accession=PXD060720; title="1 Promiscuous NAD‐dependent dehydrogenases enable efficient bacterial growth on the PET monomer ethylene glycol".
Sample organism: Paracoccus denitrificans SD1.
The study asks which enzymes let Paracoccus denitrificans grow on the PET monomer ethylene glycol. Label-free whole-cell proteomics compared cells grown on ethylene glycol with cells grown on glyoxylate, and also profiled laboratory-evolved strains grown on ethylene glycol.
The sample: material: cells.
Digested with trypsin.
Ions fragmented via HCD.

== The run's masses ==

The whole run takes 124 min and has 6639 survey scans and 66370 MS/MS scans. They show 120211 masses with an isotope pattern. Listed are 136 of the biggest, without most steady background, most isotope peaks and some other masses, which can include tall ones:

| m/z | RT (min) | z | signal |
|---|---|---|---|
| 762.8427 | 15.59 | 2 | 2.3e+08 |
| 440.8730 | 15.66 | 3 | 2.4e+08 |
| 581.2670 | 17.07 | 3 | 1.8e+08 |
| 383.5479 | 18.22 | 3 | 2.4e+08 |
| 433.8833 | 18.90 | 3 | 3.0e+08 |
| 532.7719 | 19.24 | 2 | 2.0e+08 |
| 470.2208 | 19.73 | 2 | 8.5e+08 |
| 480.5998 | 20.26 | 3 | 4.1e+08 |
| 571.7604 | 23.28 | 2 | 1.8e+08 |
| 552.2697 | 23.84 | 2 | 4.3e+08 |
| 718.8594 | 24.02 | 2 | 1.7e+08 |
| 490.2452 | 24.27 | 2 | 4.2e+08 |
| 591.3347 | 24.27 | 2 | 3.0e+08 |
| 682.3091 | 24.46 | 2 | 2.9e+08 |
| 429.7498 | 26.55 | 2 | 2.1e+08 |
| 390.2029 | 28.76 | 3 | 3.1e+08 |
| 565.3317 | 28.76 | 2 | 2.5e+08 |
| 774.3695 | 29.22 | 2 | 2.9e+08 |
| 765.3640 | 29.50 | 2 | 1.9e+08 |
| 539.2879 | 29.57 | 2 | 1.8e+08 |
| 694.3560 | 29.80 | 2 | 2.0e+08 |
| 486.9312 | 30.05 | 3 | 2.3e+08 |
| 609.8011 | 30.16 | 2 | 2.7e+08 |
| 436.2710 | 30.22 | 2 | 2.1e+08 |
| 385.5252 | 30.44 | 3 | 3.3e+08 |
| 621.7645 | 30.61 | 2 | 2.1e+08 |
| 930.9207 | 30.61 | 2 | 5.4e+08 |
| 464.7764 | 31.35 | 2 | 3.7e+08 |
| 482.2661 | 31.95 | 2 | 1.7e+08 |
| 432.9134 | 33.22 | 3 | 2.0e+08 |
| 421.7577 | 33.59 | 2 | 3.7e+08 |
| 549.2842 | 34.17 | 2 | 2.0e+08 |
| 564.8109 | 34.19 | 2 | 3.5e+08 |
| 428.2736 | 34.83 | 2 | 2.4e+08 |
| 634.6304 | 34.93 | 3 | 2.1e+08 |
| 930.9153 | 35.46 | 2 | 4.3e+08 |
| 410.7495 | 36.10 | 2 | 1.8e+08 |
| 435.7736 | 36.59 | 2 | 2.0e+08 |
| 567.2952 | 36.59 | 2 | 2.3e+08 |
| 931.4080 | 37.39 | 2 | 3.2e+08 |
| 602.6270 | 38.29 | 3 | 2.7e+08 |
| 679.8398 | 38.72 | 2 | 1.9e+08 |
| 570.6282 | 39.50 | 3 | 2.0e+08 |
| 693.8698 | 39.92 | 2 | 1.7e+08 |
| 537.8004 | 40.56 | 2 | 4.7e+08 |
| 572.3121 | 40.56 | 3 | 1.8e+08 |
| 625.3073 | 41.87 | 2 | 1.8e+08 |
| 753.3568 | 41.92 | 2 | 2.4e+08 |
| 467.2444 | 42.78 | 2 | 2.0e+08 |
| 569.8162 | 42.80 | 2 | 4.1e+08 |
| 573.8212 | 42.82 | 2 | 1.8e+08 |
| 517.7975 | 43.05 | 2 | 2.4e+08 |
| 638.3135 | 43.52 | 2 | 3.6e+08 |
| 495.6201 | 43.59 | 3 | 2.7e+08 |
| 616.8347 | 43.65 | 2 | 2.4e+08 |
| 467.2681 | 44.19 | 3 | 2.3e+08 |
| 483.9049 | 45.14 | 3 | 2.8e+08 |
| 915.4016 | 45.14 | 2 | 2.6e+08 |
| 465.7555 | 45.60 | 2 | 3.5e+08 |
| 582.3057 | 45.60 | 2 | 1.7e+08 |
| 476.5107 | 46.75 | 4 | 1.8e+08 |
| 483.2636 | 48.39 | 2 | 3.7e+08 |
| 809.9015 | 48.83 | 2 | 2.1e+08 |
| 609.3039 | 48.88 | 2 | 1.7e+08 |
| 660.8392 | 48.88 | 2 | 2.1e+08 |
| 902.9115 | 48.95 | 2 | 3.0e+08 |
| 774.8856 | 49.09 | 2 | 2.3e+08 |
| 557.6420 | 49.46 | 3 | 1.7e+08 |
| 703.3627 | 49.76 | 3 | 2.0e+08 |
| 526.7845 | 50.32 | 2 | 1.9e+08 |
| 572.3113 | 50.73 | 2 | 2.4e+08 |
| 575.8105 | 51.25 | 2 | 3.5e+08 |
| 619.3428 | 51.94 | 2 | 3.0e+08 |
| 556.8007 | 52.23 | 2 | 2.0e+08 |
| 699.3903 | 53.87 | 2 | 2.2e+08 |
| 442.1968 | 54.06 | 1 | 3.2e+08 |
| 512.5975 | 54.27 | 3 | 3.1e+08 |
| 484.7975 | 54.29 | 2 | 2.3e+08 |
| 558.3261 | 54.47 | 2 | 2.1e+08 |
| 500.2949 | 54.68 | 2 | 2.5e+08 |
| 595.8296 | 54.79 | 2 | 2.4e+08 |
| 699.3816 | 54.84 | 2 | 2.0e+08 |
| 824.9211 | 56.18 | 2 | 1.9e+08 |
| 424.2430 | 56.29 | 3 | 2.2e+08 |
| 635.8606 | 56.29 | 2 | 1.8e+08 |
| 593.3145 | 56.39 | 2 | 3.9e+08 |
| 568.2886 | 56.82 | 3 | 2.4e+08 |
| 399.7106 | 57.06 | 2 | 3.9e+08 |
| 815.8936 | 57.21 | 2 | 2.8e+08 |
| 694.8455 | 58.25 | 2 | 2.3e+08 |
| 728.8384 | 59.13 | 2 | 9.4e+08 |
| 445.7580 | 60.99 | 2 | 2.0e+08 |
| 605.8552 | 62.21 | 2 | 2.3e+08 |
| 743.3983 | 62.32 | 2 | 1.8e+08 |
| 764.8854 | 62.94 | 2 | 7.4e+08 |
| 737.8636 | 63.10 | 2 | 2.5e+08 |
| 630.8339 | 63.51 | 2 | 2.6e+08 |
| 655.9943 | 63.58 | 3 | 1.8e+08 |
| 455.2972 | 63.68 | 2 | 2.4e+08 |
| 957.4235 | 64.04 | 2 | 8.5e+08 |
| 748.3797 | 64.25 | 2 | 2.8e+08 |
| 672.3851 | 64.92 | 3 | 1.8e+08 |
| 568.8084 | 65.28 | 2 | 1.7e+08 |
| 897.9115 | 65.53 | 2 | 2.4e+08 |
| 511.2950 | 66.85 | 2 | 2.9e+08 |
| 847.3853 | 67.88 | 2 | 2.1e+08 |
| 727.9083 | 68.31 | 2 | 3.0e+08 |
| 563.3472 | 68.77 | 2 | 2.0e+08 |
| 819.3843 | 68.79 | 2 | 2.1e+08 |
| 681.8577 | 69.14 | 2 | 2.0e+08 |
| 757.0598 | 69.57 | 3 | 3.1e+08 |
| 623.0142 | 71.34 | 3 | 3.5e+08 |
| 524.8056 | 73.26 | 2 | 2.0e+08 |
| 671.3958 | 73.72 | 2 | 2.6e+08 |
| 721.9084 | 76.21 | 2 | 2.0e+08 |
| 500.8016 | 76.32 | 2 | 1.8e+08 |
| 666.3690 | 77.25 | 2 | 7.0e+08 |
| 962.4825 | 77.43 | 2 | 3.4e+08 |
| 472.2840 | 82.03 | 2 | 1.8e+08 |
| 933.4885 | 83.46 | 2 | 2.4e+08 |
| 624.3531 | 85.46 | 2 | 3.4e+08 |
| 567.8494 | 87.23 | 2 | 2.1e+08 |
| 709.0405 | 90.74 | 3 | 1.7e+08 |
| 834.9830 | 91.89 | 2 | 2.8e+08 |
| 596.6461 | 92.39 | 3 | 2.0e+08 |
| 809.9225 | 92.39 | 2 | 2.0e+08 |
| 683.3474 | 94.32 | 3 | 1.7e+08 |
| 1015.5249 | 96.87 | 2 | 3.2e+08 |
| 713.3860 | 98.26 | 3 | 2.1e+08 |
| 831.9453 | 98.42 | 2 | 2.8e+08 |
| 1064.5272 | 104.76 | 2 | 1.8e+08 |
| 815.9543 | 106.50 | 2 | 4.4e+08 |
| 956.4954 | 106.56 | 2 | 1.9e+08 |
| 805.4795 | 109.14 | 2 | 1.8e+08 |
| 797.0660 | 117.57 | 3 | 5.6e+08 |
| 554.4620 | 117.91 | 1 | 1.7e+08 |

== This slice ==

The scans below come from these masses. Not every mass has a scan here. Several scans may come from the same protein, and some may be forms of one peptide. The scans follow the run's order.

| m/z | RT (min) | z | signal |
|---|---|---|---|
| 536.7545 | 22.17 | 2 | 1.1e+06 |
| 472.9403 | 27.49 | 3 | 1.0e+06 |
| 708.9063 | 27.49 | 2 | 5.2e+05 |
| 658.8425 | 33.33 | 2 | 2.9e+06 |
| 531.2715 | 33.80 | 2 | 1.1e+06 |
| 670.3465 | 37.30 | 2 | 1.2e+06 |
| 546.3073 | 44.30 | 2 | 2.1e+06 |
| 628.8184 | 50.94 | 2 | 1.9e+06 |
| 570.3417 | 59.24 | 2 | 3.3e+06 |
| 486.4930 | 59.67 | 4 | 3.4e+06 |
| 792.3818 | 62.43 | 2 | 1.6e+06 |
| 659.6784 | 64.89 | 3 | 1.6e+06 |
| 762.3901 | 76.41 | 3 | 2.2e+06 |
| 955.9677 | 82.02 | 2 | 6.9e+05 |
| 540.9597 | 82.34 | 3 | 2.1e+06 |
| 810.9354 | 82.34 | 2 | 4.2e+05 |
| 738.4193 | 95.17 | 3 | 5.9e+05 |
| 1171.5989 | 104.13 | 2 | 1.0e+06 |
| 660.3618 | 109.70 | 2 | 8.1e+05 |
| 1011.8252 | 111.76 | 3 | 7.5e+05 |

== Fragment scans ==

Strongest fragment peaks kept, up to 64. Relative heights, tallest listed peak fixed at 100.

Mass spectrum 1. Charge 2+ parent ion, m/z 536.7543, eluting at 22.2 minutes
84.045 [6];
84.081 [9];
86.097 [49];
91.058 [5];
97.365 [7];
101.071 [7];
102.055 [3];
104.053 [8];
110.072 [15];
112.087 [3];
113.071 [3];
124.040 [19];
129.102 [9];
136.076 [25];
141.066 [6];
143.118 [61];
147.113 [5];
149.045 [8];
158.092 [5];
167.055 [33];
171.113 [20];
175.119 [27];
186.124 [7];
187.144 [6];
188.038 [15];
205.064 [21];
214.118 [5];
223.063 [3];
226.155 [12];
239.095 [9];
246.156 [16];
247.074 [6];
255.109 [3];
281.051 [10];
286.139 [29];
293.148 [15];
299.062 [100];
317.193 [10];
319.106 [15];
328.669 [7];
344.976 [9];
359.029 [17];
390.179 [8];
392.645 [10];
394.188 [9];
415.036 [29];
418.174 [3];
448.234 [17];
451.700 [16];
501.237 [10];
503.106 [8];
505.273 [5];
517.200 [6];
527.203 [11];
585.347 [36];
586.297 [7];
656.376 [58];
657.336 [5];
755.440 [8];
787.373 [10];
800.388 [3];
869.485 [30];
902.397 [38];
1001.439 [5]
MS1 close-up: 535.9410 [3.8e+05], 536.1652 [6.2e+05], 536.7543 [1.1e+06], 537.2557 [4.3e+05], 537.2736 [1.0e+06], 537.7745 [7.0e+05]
Best candidate: AVDMAHMAAR - 99%
Source protein: ABC transporter related protein (Pden_1360, A1B1R7)
Annotation:
| m/z | ion |
|---|---|
| 104.053 | imm(M) |
| 110.072 | imm(H) |
| 112.087 | imm(R-NH3) |
| 143.118 | a2 |
| 158.092 | y1-NH3 |
| 171.113 | b2 |
| 175.119 | y1 |
| 246.156 | y2 |
| 286.139 | b3 |
| 293.148 | y5^2 |
| 317.193 | y3 |
| 328.669 | y6^2 |
| 394.188 | y7^2 |
| 448.234 | y4 |
| 451.700 | y8^2 |
| 501.237 | y9^2 |
| 787.373 | y7 |
| 902.397 | y8 |
Probably mixed in: GM(ox)NVAPIEAR, charge 2, m/z 537.27; its peaks: b2 205.064, b3 319.106, b4 418.174, y6 656.376, y7 755.440, y8 869.485

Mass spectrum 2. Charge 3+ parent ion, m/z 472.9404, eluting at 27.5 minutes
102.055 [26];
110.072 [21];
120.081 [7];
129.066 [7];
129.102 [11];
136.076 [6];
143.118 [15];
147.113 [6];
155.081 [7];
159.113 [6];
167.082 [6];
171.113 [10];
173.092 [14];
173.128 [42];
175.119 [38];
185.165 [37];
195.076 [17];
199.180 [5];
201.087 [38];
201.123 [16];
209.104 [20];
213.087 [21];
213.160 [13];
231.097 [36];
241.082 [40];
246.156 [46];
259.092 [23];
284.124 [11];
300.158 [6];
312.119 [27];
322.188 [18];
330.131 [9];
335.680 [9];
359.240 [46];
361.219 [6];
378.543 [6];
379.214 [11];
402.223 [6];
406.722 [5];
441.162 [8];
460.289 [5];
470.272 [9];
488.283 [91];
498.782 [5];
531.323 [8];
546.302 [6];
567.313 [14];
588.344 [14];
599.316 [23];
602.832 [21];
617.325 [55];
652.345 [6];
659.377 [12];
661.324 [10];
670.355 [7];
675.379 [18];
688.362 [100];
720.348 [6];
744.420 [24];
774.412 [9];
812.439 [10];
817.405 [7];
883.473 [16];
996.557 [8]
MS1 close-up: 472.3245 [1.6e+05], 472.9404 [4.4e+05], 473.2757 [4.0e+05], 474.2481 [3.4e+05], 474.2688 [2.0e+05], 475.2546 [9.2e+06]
Best candidate: VLAHLAHSGAVSVR - 99%
Source protein: Transcriptional regulator, MarR family (Pden_0914, A1B0I1)
Annotation:
| m/z | ion |
|---|---|
| 110.072 | imm(H) |
| 175.119 | y1 |
| 185.165 | a2 |
| 213.160 | b2 |
| 322.188 | int(LAH) |
| 361.219 | y3 |
| 378.543 | y11^3 |
| 402.223 | y12^3 |
| 406.722 | y8^2 |
| 460.289 | y4 |
| 498.782 | y10^2 |
| 531.323 | y5 |
| 567.313 | y11^2 |
| 588.344 | y6 |
| 602.832 | y12^2 |
| 659.377 | y13^2 |
| 675.379 | y7 |
| 812.439 | y8 |
| 883.473 | y9 |
| 996.557 | y10 |

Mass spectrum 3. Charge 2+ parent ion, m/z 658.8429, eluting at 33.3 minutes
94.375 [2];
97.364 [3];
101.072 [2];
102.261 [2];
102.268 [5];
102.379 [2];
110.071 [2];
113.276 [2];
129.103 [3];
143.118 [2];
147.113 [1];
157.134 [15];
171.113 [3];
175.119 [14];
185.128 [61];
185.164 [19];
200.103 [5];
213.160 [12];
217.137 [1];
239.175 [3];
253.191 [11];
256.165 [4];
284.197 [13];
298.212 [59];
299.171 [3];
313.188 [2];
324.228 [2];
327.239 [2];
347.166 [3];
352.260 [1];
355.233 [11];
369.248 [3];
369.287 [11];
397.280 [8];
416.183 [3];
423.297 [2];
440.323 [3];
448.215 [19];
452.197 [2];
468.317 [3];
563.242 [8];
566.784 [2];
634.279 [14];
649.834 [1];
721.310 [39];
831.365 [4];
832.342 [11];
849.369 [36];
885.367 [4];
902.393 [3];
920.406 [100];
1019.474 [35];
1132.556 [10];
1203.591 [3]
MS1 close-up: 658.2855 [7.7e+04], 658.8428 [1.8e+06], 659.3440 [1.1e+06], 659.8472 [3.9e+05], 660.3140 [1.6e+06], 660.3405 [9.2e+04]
Best candidate: LALVAQSADTGDR - 99%
Source protein: ABC transporter related protein (Pden_1360, A1B1R7)
Annotation:
| m/z | ion |
|---|---|
| 101.072 | imm(Q) |
| 143.118 | int(VA-CO) |
| 157.134 | a2 |
| 171.113 | int(VA) |
| 175.119 | y1 |
| 185.128 | b2 |
| 185.164 | int(LV-CO) |
| 200.103 | int(AQ) |
| 213.160 | int(LV) |
| 284.197 | int(ALV) |
| 298.212 | b3 |
| 299.171 | int(VAQ) |
| 347.166 | y3 |
| 355.233 | int(ALVA) |
| 369.287 | a4 |
| 397.280 | b4 |
| 416.183 | y8-H2O^2 |
| 440.323 | a5 |
| 448.215 | y4 |
| 452.197 | y9-NH3^2 |
| 468.317 | b5 |
| 563.242 | y5 |
| 566.784 | y11^2 |
| 634.279 | y6 |
| 649.834 | parent-H2O^2 |
| 721.310 | y7 |
| 831.365 | y8-H2O |
| 832.342 | y8-NH3 |
| 849.369 | y8 |
| 902.393 | y9-H2O |
| 920.406 | y9 |
| 1019.474 | y10 |
| 1132.556 | y11 |
| 1203.591 | y12 |

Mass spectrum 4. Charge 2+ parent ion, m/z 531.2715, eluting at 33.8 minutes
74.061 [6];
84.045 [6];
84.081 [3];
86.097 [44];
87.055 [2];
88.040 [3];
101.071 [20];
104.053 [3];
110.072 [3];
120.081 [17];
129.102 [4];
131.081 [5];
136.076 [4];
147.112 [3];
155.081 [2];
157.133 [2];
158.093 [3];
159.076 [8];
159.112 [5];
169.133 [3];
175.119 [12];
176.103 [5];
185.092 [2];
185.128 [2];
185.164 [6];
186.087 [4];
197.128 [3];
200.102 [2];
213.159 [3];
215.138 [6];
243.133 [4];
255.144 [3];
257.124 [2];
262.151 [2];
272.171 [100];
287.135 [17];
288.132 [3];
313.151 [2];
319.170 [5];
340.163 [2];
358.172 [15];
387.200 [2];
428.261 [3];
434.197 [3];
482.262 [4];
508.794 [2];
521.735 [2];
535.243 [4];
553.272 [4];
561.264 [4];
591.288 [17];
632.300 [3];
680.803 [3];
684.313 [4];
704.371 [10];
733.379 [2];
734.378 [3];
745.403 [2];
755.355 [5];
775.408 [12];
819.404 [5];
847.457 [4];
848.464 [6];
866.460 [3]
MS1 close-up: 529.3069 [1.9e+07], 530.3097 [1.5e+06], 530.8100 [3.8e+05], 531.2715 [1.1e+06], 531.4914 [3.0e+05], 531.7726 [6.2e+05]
Best candidate: TGQAIGFDPR - 99%
Source protein: Murein endopeptidase K (Pden_1238, A1B1E9)
Annotation:
| m/z | ion |
|---|---|
| 74.061 | a1 |
| 84.045 | imm(Q-NH3) |
| 86.097 | imm(L/I) |
| 88.040 | imm(D) |
| 101.071 | imm(Q) |
| 120.081 | imm(F) |
| 131.081 | a2 |
| 157.133 | int(AI-CO) |
| 158.093 | y1-NH3 |
| 159.076 | b2 |
| 175.119 | y1 |
| 185.128 | int(AI) |
| 186.087 | int(GQ) |
| 200.102 | int(QA) |
| 255.144 | y2-NH3 |
| 257.124 | int(GQA) |
| 272.171 | y2 |
| 287.135 | b3 |
| 340.163 | b4-H2O |
| 358.172 | b4 |
| 387.200 | y3 |
| 591.288 | y5 |
| 704.371 | y6 |
| 775.408 | y7 |

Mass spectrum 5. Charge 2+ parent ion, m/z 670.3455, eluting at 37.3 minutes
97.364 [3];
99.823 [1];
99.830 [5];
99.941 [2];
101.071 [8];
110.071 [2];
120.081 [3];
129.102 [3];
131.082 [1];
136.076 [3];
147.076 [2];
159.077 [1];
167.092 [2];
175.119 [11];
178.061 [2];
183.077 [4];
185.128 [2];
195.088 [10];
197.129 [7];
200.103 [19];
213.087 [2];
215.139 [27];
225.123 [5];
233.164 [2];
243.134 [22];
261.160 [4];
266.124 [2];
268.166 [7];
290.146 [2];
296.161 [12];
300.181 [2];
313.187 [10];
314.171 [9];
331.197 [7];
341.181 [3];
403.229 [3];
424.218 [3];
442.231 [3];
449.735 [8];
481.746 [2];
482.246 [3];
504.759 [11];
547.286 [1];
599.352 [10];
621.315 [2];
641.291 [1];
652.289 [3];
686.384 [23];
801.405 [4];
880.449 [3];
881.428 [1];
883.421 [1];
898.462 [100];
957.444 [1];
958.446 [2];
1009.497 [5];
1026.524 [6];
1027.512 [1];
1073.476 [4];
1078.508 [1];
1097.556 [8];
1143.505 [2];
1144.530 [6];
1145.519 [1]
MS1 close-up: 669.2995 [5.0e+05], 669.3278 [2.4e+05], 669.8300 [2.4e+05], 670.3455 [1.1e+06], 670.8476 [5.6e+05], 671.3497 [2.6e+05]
Best candidate: ELAQPDSPVLDR - 99%
Source protein: Transcriptional regulator, TetR family (Pden_5058, A1BC74)
Annotation:
| m/z | ion |
|---|---|
| 101.071 | imm(Q) |
| 175.119 | y1 |
| 185.128 | int(LA) |
| 197.129 | int(PV) |
| 200.103 | int(AQ) |
| 213.087 | int(PD) |
| 215.139 | a2 |
| 225.123 | b2-H2O |
| 243.134 | b2 |
| 290.146 | y2 |
| 296.161 | b3-H2O |
| 313.187 | int(LAQ) |
| 314.171 | b3 |
| 403.229 | y3 |
| 424.218 | b4-H2O |
| 442.231 | b4 |
| 449.735 | y8^2 |
| 504.759 | y9-H2O^2 |
| 599.352 | y5 |
| 686.384 | y6 |
| 801.405 | y7 |
| 880.449 | y8-H2O |
| 881.428 | y8-NH3 |
| 898.462 | y8 |
| 1009.497 | y9-NH3 |
| 1026.524 | y9 |
| 1097.556 | y10 |

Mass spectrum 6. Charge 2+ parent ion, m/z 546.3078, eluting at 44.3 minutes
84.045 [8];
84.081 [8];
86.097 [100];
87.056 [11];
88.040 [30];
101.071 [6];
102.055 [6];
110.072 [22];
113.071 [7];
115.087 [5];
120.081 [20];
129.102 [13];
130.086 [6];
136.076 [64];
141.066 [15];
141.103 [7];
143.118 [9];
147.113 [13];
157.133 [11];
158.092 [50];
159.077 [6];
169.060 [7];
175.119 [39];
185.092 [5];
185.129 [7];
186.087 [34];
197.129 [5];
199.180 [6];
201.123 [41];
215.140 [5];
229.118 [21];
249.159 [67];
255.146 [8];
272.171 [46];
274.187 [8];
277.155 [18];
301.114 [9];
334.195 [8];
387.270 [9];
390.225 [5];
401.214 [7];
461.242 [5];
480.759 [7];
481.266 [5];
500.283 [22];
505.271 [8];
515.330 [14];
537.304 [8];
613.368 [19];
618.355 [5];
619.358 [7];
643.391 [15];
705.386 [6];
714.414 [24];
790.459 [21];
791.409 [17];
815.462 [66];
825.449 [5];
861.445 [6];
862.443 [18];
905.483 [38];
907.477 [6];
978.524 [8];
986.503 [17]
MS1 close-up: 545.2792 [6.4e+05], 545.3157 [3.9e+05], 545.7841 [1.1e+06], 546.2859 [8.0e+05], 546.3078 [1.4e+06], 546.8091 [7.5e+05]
Best candidate: LYTTLVEPR - 99%
Source protein: Transcriptional regulator, TetR family (Pden_5058, A1BC74)
Annotation:
| m/z | ion |
|---|---|
| 84.045 | imm(E-H2O) |
| 86.097 | imm(L/I) |
| 102.055 | imm(E) |
| 136.076 | imm(Y) |
| 158.092 | y1-NH3 |
| 175.119 | y1 |
| 197.129 | int(TL-H2O) |
| 201.123 | int(VE-CO) |
| 215.140 | int(TL) |
| 229.118 | int(VE) |
| 249.159 | a2 |
| 255.146 | y2-NH3 |
| 272.171 | y2 |
| 277.155 | b2 |
| 401.214 | y3 |
| 461.242 | b4-H2O |
| 480.759 | y8-H2O^2 |
| 500.283 | y4 |
| 537.304 | parent-H2O^2 |
| 613.368 | y5 |
| 714.414 | y6 |
| 815.462 | y7 |
| 978.524 | y8 |
Probably mixed in: NADFQQLVR, charge 2, m/z 545.79; its peaks: b2 186.087, y2 274.187, b3 301.114, y3 387.270, y4 515.330, y5 643.391, y6 790.459, y7 905.483

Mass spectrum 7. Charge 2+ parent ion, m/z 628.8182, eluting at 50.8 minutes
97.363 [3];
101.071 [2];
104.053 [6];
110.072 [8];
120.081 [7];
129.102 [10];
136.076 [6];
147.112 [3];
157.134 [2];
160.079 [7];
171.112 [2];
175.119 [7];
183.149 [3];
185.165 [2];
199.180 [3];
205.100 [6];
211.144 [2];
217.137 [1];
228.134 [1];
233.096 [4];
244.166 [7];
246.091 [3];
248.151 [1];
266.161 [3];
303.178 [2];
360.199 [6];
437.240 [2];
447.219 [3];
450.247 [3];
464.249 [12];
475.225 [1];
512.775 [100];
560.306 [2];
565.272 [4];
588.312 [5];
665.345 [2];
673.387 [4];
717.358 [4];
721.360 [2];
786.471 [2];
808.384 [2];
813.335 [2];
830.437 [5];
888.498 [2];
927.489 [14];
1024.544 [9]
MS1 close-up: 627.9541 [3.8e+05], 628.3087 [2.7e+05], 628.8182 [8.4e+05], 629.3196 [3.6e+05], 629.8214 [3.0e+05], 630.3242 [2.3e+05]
Best candidate: MTPPLELDGAGR - 99%
Source protein: ABC transporter related protein (Pden_1360, A1B1R7)
Annotation:
| m/z | ion |
|---|---|
| 104.053 | imm(M) |
| 175.119 | y1 |
| 183.149 | int(PL-CO) |
| 205.100 | a2 |
| 211.144 | int(PL) |
| 233.096 | b2 |
| 303.178 | y3 |
| 360.199 | y4 |
| 437.240 | int(PPLE) |
| 464.249 | y9^2 |
| 475.225 | y5 |
| 512.775 | y10^2 |
| 588.312 | y6 |
| 717.358 | y7 |
| 830.437 | y8 |
| 927.489 | y9 |
| 1024.544 | y10 |
Probably mixed in: HKPTFTPHMDM(ox)GDNVIIINADK, charge 4, m/z 628.31; its peaks: y1 147.112, b2 266.161, y4 447.219, y5 560.306, y6 673.387, y7 786.471

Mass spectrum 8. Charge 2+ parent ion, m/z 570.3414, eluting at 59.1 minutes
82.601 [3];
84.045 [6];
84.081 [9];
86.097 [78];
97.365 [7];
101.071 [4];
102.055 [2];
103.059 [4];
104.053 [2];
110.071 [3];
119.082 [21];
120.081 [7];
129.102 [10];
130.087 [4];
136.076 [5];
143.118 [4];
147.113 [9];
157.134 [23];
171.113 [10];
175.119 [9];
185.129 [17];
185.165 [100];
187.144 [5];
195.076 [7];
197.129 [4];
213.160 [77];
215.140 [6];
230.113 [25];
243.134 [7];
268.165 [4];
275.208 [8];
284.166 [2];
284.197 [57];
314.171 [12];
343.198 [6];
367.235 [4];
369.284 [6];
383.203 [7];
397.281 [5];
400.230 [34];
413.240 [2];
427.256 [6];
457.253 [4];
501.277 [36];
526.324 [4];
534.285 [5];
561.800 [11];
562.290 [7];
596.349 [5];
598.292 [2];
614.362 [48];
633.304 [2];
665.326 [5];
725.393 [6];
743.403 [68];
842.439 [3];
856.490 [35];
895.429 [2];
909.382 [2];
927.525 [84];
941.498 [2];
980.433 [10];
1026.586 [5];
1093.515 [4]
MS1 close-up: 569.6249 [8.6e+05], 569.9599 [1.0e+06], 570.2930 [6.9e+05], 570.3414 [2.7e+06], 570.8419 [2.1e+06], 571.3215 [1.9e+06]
Best candidate: LVALELTPAGR - 99%
Source protein: Transcriptional regulator, MarR family (Pden_0914, A1B0I1)
Annotation:
| m/z | ion |
|---|---|
| 84.045 | imm(E-H2O) |
| 86.097 | imm(L/I) |
| 102.055 | imm(E) |
| 143.118 | int(VA-CO) |
| 157.134 | int(AL-CO) |
| 171.113 | int(VA) |
| 175.119 | y1 |
| 185.129 | int(AL) |
| 185.165 | a2 |
| 187.144 | int(LT-CO) |
| 197.129 | int(LT-H2O) |
| 213.160 | b2 |
| 215.140 | int(LT) |
| 243.134 | int(LE) |
| 284.197 | b3 |
| 314.171 | int(ALE) |
| 369.284 | a4 |
| 383.203 | y4-NH3 |
| 397.281 | b4 |
| 400.230 | y4 |
| 413.240 | int(VALE) |
| 427.256 | int(ALEL) |
| 501.277 | y5 |
| 526.324 | b5 |
| 596.349 | y6-H2O |
| 614.362 | y6 |
| 725.393 | y7-H2O |
| 743.403 | y7 |
| 856.490 | y8 |
| 927.525 | y9 |
| 1026.586 | y10 |

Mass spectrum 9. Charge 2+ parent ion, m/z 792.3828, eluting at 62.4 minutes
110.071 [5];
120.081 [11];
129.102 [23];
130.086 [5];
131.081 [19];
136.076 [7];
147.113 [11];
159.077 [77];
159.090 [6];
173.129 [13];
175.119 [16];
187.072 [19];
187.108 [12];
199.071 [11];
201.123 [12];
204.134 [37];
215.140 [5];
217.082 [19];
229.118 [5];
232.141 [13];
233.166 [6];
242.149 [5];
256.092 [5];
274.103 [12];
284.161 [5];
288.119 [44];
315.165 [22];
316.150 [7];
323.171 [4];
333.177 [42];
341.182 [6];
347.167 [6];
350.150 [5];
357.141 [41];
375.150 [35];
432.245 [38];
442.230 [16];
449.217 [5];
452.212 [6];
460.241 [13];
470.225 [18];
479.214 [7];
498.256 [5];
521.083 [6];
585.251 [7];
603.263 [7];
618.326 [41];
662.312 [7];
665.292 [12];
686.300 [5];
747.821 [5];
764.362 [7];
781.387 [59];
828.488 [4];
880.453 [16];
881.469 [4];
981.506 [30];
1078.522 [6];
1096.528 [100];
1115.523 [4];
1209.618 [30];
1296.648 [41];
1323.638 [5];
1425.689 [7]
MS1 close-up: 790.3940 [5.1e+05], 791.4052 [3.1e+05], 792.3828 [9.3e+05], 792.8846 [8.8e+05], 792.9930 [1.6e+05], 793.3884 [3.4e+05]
Best candidate: TGESIDTVYWVEGK - 99%
Source protein: Murein endopeptidase K (Pden_1238, A1B1E9)
Annotation:
| m/z | ion |
|---|---|
| 129.102 | y1-H2O |
| 130.086 | y1-NH3 |
| 131.081 | a2 |
| 136.076 | imm(Y) |
| 147.113 | y1 |
| 159.077 | b2 |
| 159.090 | imm(W) |
| 173.129 | int(SI-CO) |
| 187.072 | int(GE) |
| 187.108 | y2-NH3 |
| 199.071 | int(ES-H2O) |
| 201.123 | int(SI) |
| 204.134 | y2 |
| 217.082 | int(ES) |
| 229.118 | int(ID) |
| 256.092 | int(GES-H2O) |
| 274.103 | int(GES) |
| 288.119 | b3 |
| 315.165 | y3-H2O |
| 316.150 | y3-NH3 |
| 333.177 | y3 |
| 350.150 | int(YW) |
| 357.141 | b4-H2O |
| 375.150 | b4 |
| 432.245 | y4 |
| 449.217 | int(VYW) |
| 470.225 | b5-H2O |
| 479.214 | int(DTVY) |
| 585.251 | b6-H2O |
| 603.263 | b6 |
| 618.326 | y5 |
| 686.300 | b7-H2O |
| 764.362 | y6-NH3 |
| 781.387 | y6 |
| 880.453 | y7 |
| 981.506 | y8 |
| 1078.522 | y9-H2O |
| 1096.528 | y9 |
| 1209.618 | y10 |
| 1296.648 | y11 |
| 1425.689 | y12 |

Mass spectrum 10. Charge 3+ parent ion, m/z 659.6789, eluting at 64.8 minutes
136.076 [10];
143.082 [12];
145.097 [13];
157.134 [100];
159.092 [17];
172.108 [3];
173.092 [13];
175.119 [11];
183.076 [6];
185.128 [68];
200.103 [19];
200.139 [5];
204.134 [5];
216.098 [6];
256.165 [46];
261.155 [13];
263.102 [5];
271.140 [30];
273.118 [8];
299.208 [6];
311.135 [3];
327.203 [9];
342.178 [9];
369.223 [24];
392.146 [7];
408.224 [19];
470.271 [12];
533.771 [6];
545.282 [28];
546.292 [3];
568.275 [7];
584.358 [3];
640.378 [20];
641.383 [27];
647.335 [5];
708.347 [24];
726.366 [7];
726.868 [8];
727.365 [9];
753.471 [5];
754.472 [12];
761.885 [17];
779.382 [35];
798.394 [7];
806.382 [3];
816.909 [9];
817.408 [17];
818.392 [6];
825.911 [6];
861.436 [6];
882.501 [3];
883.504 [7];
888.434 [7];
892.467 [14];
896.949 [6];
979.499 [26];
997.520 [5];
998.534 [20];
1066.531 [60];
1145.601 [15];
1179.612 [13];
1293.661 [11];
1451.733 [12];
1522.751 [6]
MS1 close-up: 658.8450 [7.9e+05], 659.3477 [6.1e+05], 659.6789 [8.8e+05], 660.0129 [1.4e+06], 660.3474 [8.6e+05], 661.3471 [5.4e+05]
Best candidate: AIAAQAGTNISSIAYHFGGK - 99%
Source protein: Transcriptional regulator, TetR family (Pden_5058, A1BC74)
Annotation:
| m/z | ion |
|---|---|
| 136.076 | imm(Y) |
| 143.082 | int(AA) |
| 157.134 | a2 |
| 172.108 | int(AQ-CO) |
| 185.128 | b2 |
| 200.103 | int(AQ) |
| 204.134 | y2 |
| 216.098 | int(TN) |
| 256.165 | b3 |
| 261.155 | y3 |
| 271.140 | int(AAQ) |
| 273.118 | int(GTN) |
| 299.208 | a4 |
| 327.203 | b4 |
| 342.178 | int(AAQA) |
| 408.224 | y4 |
| 533.771 | y10^2 |
| 545.282 | y5 |
| 647.335 | y12^2 |
| 708.347 | y6 |
| 726.366 | y14^2 |
| 726.868 | y14^2 iso1 |
| 727.365 | y14^2 iso2 |
| 761.885 | y15^2 |
| 779.382 | y7 |
| 816.909 | y16-H2O^2 |
| 817.408 | y16-NH3^2 |
| 825.911 | y16^2 |
| 861.436 | y17^2 |
| 888.434 | y18-NH3^2 |
| 892.467 | y8 |
| 896.949 | y18^2 |
| 979.499 | y9 |
| 998.534 | b11 |
| 1066.531 | y10 |
| 1179.612 | y11 |
| 1293.661 | y12 |
| 1451.733 | y14 |
| 1522.751 | y15 |
Probably mixed in: TAFDELGLTPPR, charge 2, m/z 658.84; its peaks: b2 173.092, y1 175.119, y3 369.223, y4 470.271, y6 640.378, y8 882.501

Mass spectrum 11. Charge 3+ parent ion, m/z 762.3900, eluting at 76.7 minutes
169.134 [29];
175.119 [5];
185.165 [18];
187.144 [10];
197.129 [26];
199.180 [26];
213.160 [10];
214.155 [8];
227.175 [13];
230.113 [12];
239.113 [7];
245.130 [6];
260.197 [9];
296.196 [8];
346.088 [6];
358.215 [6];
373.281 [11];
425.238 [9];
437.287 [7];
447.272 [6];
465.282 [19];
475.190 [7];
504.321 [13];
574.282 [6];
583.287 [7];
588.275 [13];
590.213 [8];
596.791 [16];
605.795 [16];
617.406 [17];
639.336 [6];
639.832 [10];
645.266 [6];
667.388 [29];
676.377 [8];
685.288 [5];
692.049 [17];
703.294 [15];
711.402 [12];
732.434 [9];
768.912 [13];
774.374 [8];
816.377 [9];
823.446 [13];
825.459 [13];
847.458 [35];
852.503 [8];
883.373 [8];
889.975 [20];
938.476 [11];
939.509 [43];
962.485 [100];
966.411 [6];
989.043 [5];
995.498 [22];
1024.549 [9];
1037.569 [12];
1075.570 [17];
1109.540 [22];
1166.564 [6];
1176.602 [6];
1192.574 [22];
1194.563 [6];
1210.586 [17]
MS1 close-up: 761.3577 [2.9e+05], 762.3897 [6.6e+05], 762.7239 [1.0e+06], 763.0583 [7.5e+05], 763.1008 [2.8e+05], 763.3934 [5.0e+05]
Best candidate: no peptide assigned

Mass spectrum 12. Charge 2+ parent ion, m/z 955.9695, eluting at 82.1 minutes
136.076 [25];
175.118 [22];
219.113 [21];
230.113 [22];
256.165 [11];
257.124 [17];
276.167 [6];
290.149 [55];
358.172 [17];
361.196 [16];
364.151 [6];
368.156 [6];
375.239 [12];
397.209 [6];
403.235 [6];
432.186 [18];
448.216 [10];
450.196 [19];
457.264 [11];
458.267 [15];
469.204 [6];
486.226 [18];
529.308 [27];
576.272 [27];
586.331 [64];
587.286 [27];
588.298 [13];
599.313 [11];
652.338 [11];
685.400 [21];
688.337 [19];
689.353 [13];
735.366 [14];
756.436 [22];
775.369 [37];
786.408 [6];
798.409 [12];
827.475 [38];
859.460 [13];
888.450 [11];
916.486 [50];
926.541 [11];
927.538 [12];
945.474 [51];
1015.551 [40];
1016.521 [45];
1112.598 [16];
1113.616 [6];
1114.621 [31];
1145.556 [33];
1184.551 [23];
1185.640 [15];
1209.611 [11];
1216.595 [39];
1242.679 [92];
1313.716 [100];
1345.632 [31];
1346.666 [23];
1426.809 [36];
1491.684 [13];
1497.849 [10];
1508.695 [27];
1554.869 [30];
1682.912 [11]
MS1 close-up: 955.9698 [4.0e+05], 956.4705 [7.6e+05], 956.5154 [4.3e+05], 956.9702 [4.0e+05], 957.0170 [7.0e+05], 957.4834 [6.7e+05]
Best candidate: FAALYEAEAGLSTPEWR - 99%
Source protein: Transcriptional regulator, MarR family (Pden_0914, A1B0I1)
Annotation:
| m/z | ion |
|---|---|
| 136.076 | imm(Y) |
| 175.118 | y1 |
| 219.113 | b2 |
| 256.165 | int(AAL) |
| 290.149 | b3 |
| 361.196 | y2 |
| 364.151 | int(YEA) |
| 375.239 | a4 |
| 403.235 | b4 |
| 587.286 | y4 |
| 688.337 | y5 |
| 775.369 | y6 |
| 888.450 | y7 |
| 945.474 | y8 |
| 1016.521 | y9 |
| 1145.556 | y10 |
| 1216.595 | y11 |
| 1345.632 | y12 |
| 1491.684 | y13-NH3 |
| 1508.695 | y13 |

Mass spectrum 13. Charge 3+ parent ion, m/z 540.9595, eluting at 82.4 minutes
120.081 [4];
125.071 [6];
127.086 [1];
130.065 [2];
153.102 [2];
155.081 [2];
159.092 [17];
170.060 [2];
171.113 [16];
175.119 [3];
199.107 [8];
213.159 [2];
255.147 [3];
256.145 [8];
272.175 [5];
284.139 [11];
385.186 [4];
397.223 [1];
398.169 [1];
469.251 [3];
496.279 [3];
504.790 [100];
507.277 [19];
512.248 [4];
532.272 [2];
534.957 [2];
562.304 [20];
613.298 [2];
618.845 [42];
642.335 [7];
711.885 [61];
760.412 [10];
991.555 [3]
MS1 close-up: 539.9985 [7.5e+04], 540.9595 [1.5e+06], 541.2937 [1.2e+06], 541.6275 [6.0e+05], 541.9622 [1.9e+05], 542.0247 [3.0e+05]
Best candidate: TPWLDPLRPWSPR - 99%
Source protein: ABC transporter related protein (Pden_1360, A1B1R7)
Annotation:
| m/z | ion |
|---|---|
| 159.092 | imm(W) |
| 171.113 | a2 |
| 175.119 | y1 |
| 199.107 | b2 |
| 255.147 | y2-NH3 |
| 256.145 | int(PW-CO) |
| 272.175 | y2 |
| 284.139 | int(PW) |
| 385.186 | b3 |
| 397.223 | int(PWL) |
| 496.279 | y8-NH3^2 |
| 504.790 | y8^2 |
| 507.277 | y12^3 |
| 512.248 | int(PWLD) |
| 534.957 | parent-H2O^3 |
| 562.304 | y9^2 |
| 613.298 | b5 |
| 618.845 | y10^2 |
| 642.335 | y5 |
| 711.885 | y11^2 |
| 760.412 | y12^2 |
| 991.555 | y8-NH3 |

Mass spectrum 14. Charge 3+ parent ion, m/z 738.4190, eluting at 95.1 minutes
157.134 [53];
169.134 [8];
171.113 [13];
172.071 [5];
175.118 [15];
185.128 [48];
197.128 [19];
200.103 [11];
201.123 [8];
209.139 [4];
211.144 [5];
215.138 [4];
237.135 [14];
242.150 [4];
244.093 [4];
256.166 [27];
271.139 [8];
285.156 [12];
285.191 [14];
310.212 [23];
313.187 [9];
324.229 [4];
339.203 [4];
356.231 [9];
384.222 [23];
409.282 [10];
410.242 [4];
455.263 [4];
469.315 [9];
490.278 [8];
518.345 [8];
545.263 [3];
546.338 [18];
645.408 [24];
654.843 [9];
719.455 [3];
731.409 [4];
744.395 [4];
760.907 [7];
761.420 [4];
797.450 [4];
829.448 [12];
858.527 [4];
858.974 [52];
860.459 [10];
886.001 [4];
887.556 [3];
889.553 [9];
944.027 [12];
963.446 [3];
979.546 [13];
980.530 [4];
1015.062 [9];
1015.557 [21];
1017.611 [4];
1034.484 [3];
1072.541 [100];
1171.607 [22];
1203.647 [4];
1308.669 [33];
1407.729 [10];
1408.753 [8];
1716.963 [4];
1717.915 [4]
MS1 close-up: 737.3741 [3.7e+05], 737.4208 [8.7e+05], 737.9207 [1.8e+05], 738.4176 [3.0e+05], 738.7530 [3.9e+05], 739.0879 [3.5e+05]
Best candidate: ALAAGIPVLVHVPDEQLPAFR - 99%
Source protein: DUF2478 domain-containing protein (Pden_2557, A1B550)
Annotation:
| m/z | ion |
|---|---|
| 157.134 | a2 |
| 169.134 | int(PV-CO) |
| 171.113 | int(GI) |
| 175.118 | y1 |
| 185.128 | b2 |
| 197.128 | int(PV) |
| 200.103 | int(AAG) |
| 209.139 | int(VH-CO) |
| 211.144 | int(IP) |
| 237.135 | int(VH) |
| 242.150 | int(QL) |
| 256.166 | b3 |
| 310.212 | int(IPV) |
| 313.187 | int(LAAG) |
| 339.203 | int(QLP) |
| 356.231 | a5 |
| 384.222 | b5 |
| 409.282 | int(PVLV) |
| 410.242 | int(QLPA) |
| 490.278 | y4 |
| 546.338 | int(PVLVH) |
| 645.408 | int(PVLVHV) |
| 654.843 | y11^2 |
| 760.907 | y13^2 |
| 858.974 | y15^2 |
| 860.459 | y7 |
| 944.027 | y17^2 |
| 979.546 | y18^2 |
| 1015.062 | y19^2 |
| 1015.557 | y19^2 iso1 |
| 1072.541 | y9 |
| 1171.607 | y10 |
| 1308.669 | y11 |
| 1407.729 | y12 |

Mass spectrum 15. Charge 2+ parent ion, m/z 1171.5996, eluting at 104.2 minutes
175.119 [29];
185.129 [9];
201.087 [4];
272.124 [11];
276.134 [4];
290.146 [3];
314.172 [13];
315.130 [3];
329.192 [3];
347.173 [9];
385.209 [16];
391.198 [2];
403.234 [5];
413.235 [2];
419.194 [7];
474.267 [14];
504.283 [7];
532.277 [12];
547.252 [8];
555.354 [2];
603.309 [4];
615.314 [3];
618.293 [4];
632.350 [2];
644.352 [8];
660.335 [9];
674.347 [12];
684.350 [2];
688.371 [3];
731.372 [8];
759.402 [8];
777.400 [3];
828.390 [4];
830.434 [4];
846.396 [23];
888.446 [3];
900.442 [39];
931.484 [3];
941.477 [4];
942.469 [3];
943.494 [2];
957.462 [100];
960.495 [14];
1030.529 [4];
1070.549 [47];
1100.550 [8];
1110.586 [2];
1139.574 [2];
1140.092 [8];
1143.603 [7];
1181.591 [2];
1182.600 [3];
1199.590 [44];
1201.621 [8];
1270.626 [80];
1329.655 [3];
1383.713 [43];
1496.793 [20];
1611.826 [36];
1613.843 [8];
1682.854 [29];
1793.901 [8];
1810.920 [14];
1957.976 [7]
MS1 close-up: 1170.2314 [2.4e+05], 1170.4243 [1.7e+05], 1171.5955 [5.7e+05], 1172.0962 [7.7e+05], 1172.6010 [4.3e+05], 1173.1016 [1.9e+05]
Best candidate: IAEAFQADLLAELGPEAEALDR - 99%
Source protein: Transcriptional regulator, MarR family (Pden_0914, A1B0I1)
Annotation:
| m/z | ion |
|---|---|
| 175.119 | y1 |
| 185.129 | b2 |
| 201.087 | int(AE) |
| 272.124 | int(AEA) |
| 276.134 | int(FQ) |
| 290.146 | y2 |
| 314.172 | b3 |
| 315.130 | int(QAD) |
| 347.173 | int(AFQ) |
| 385.209 | b4 |
| 403.234 | y3 |
| 419.194 | int(AEAF) |
| 474.267 | y4 |
| 504.283 | a5 |
| 532.277 | b5 |
| 603.309 | y5 |
| 660.335 | b6 |
| 674.347 | y6 |
| 731.372 | b7 |
| 828.390 | b8-H2O |
| 846.396 | b8 |
| 900.442 | y8 |
| 941.477 | b9-H2O |
| 957.462 | y9 |
| 1070.549 | y10 |
| 1143.603 | b11 |
| 1199.590 | y11 |
| 1270.626 | y12 |
| 1383.713 | y13 |
| 1496.793 | y14 |
| 1611.826 | y15 |
| 1682.854 | y16 |
| 1793.901 | y17-NH3 |
| 1810.920 | y17 |
| 1957.976 | y18 |

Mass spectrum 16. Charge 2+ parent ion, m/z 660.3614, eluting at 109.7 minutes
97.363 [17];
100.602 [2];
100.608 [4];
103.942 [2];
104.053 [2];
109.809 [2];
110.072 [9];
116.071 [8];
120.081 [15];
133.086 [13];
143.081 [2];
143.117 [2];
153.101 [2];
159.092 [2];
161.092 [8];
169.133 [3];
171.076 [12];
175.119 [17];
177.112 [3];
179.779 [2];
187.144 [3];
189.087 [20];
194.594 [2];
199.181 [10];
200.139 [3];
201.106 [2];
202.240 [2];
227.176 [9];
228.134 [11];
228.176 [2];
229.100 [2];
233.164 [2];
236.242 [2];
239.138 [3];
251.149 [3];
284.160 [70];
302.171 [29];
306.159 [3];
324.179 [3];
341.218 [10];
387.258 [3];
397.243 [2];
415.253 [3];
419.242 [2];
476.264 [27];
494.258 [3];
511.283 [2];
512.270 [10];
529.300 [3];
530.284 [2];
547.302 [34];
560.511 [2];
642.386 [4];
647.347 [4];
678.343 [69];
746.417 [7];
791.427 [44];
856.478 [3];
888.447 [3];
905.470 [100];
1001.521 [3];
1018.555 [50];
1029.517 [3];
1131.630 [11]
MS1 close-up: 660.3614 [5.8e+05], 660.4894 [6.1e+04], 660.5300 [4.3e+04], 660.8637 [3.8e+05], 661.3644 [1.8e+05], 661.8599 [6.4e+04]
Best candidate: STLLNLMAGLMR - 99%
Source protein: ABC transporter related protein (Pden_1360, A1B1R7)
Annotation:
| m/z | ion |
|---|---|
| 104.053 | imm(M) |
| 161.092 | a2 |
| 171.076 | b2-H2O |
| 175.119 | y1 |
| 189.087 | b2 |
| 199.181 | int(LL-CO) |
| 200.139 | int(LN-CO) |
| 227.176 | int(LL) |
| 228.134 | int(LN) |
| 228.176 | int(LL) iso1 |
| 284.160 | b3-H2O |
| 302.171 | b3 |
| 306.159 | y2 |
| 341.218 | int(LLN) |
| 387.258 | a4 |
| 397.243 | b4-H2O |
| 415.253 | b4 |
| 419.242 | y3 |
| 476.264 | y4 |
| 511.283 | b5-H2O |
| 512.270 | b5-NH3 |
| 529.300 | b5 |
| 547.302 | y5 |
| 642.386 | b6 |
| 678.343 | y6 |
| 791.427 | y7 |
| 888.447 | y8-NH3 |
| 905.470 | y8 |
| 1001.521 | y9-NH3 |
| 1018.555 | y9 |
| 1131.630 | y10 |

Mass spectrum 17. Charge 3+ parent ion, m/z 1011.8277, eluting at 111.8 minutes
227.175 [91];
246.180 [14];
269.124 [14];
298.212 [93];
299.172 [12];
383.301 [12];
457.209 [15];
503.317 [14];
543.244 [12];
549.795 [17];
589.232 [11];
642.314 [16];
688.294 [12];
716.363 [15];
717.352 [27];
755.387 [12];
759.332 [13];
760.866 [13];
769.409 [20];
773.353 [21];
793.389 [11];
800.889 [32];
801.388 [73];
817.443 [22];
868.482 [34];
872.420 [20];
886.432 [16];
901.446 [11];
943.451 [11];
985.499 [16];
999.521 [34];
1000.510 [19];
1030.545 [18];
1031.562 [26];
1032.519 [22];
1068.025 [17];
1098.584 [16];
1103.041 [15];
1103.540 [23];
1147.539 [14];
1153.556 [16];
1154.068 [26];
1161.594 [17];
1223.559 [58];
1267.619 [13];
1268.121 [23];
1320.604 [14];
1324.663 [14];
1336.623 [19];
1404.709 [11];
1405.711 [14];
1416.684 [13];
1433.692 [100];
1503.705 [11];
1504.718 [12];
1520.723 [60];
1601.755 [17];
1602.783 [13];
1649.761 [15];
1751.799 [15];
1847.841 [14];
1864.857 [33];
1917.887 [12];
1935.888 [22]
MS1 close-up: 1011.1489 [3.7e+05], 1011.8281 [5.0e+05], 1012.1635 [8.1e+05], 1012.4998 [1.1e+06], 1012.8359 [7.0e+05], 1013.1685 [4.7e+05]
Best candidate: unassigned

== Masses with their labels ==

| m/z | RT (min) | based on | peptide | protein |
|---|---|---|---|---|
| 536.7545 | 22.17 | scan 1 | AVDMAHMAAR | ABC transporter related protein (A1B1R7) |
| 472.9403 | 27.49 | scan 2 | VLAHLAHSGAVSVR | Transcriptional regulator, MarR family (A1B0I1) |
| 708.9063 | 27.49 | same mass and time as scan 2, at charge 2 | VLAHLAHSGAVSVR | Transcriptional regulator, MarR family (A1B0I1) |
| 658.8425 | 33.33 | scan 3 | LALVAQSADTGDR | ABC transporter related protein (A1B1R7) |
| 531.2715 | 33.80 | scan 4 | TGQAIGFDPR | Murein endopeptidase K (A1B1E9) |
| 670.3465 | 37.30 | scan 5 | ELAQPDSPVLDR | Transcriptional regulator, TetR family (A1BC74) |
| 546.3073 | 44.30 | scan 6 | LYTTLVEPR | Transcriptional regulator, TetR family (A1BC74) |
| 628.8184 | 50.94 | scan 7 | MTPPLELDGAGR | ABC transporter related protein (A1B1R7) |
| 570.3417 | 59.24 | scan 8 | LVALELTPAGR | Transcriptional regulator, MarR family (A1B0I1) |
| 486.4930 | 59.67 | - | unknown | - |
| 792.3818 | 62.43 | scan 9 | TGESIDTVYWVEGK | Murein endopeptidase K (A1B1E9) |
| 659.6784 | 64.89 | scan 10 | AIAAQAGTNISSIAYHFGGK | Transcriptional regulator, TetR family (A1BC74) |
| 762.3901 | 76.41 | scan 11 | unknown | - |
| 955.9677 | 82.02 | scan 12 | FAALYEAEAGLSTPEWR | Transcriptional regulator, MarR family (A1B0I1) |
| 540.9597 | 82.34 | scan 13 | TPWLDPLRPWSPR | ABC transporter related protein (A1B1R7) |
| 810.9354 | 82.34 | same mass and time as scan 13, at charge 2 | TPWLDPLRPWSPR | ABC transporter related protein (A1B1R7) |
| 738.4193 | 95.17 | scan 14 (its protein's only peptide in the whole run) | ALAAGIPVLVHVPDEQLPAFR | DUF2478 domain-containing protein (A1B550) (rests on one peptide) |
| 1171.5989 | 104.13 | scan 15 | IAEAFQADLLAELGPEAEALDR | Transcriptional regulator, MarR family (A1B0I1) |
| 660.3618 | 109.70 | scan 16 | STLLNLMAGLMR | ABC transporter related protein (A1B1R7) |
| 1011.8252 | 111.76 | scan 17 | unknown | - |

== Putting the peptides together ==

- Scans 1, 3, 7, 13 and 16: 5 peptides of ABC transporter related protein (Pden_1360, A1B1R7). These scans cover residues 1-12, 44-55, 80-92, 104-116 and 127-136 of its 256 residues.
- Scans 2, 8, 12 and 15: 4 peptides of Transcriptional regulator, MarR family (Pden_0914, A1B0I1). These scans cover residues 24-54, 91-101 and 110-131 of its 143 residues.
- Scans 4 and 9: 2 peptides of Murein endopeptidase K (Pden_1238, A1B1E9). These scans cover residues 49-62 and 80-89 of its 186 residues.
- Scans 5, 6 and 10: 3 peptides of Transcriptional regulator, TetR family (Pden_5058, A1BC74). These scans cover residues 33-52 and 117-137 of its 213 residues.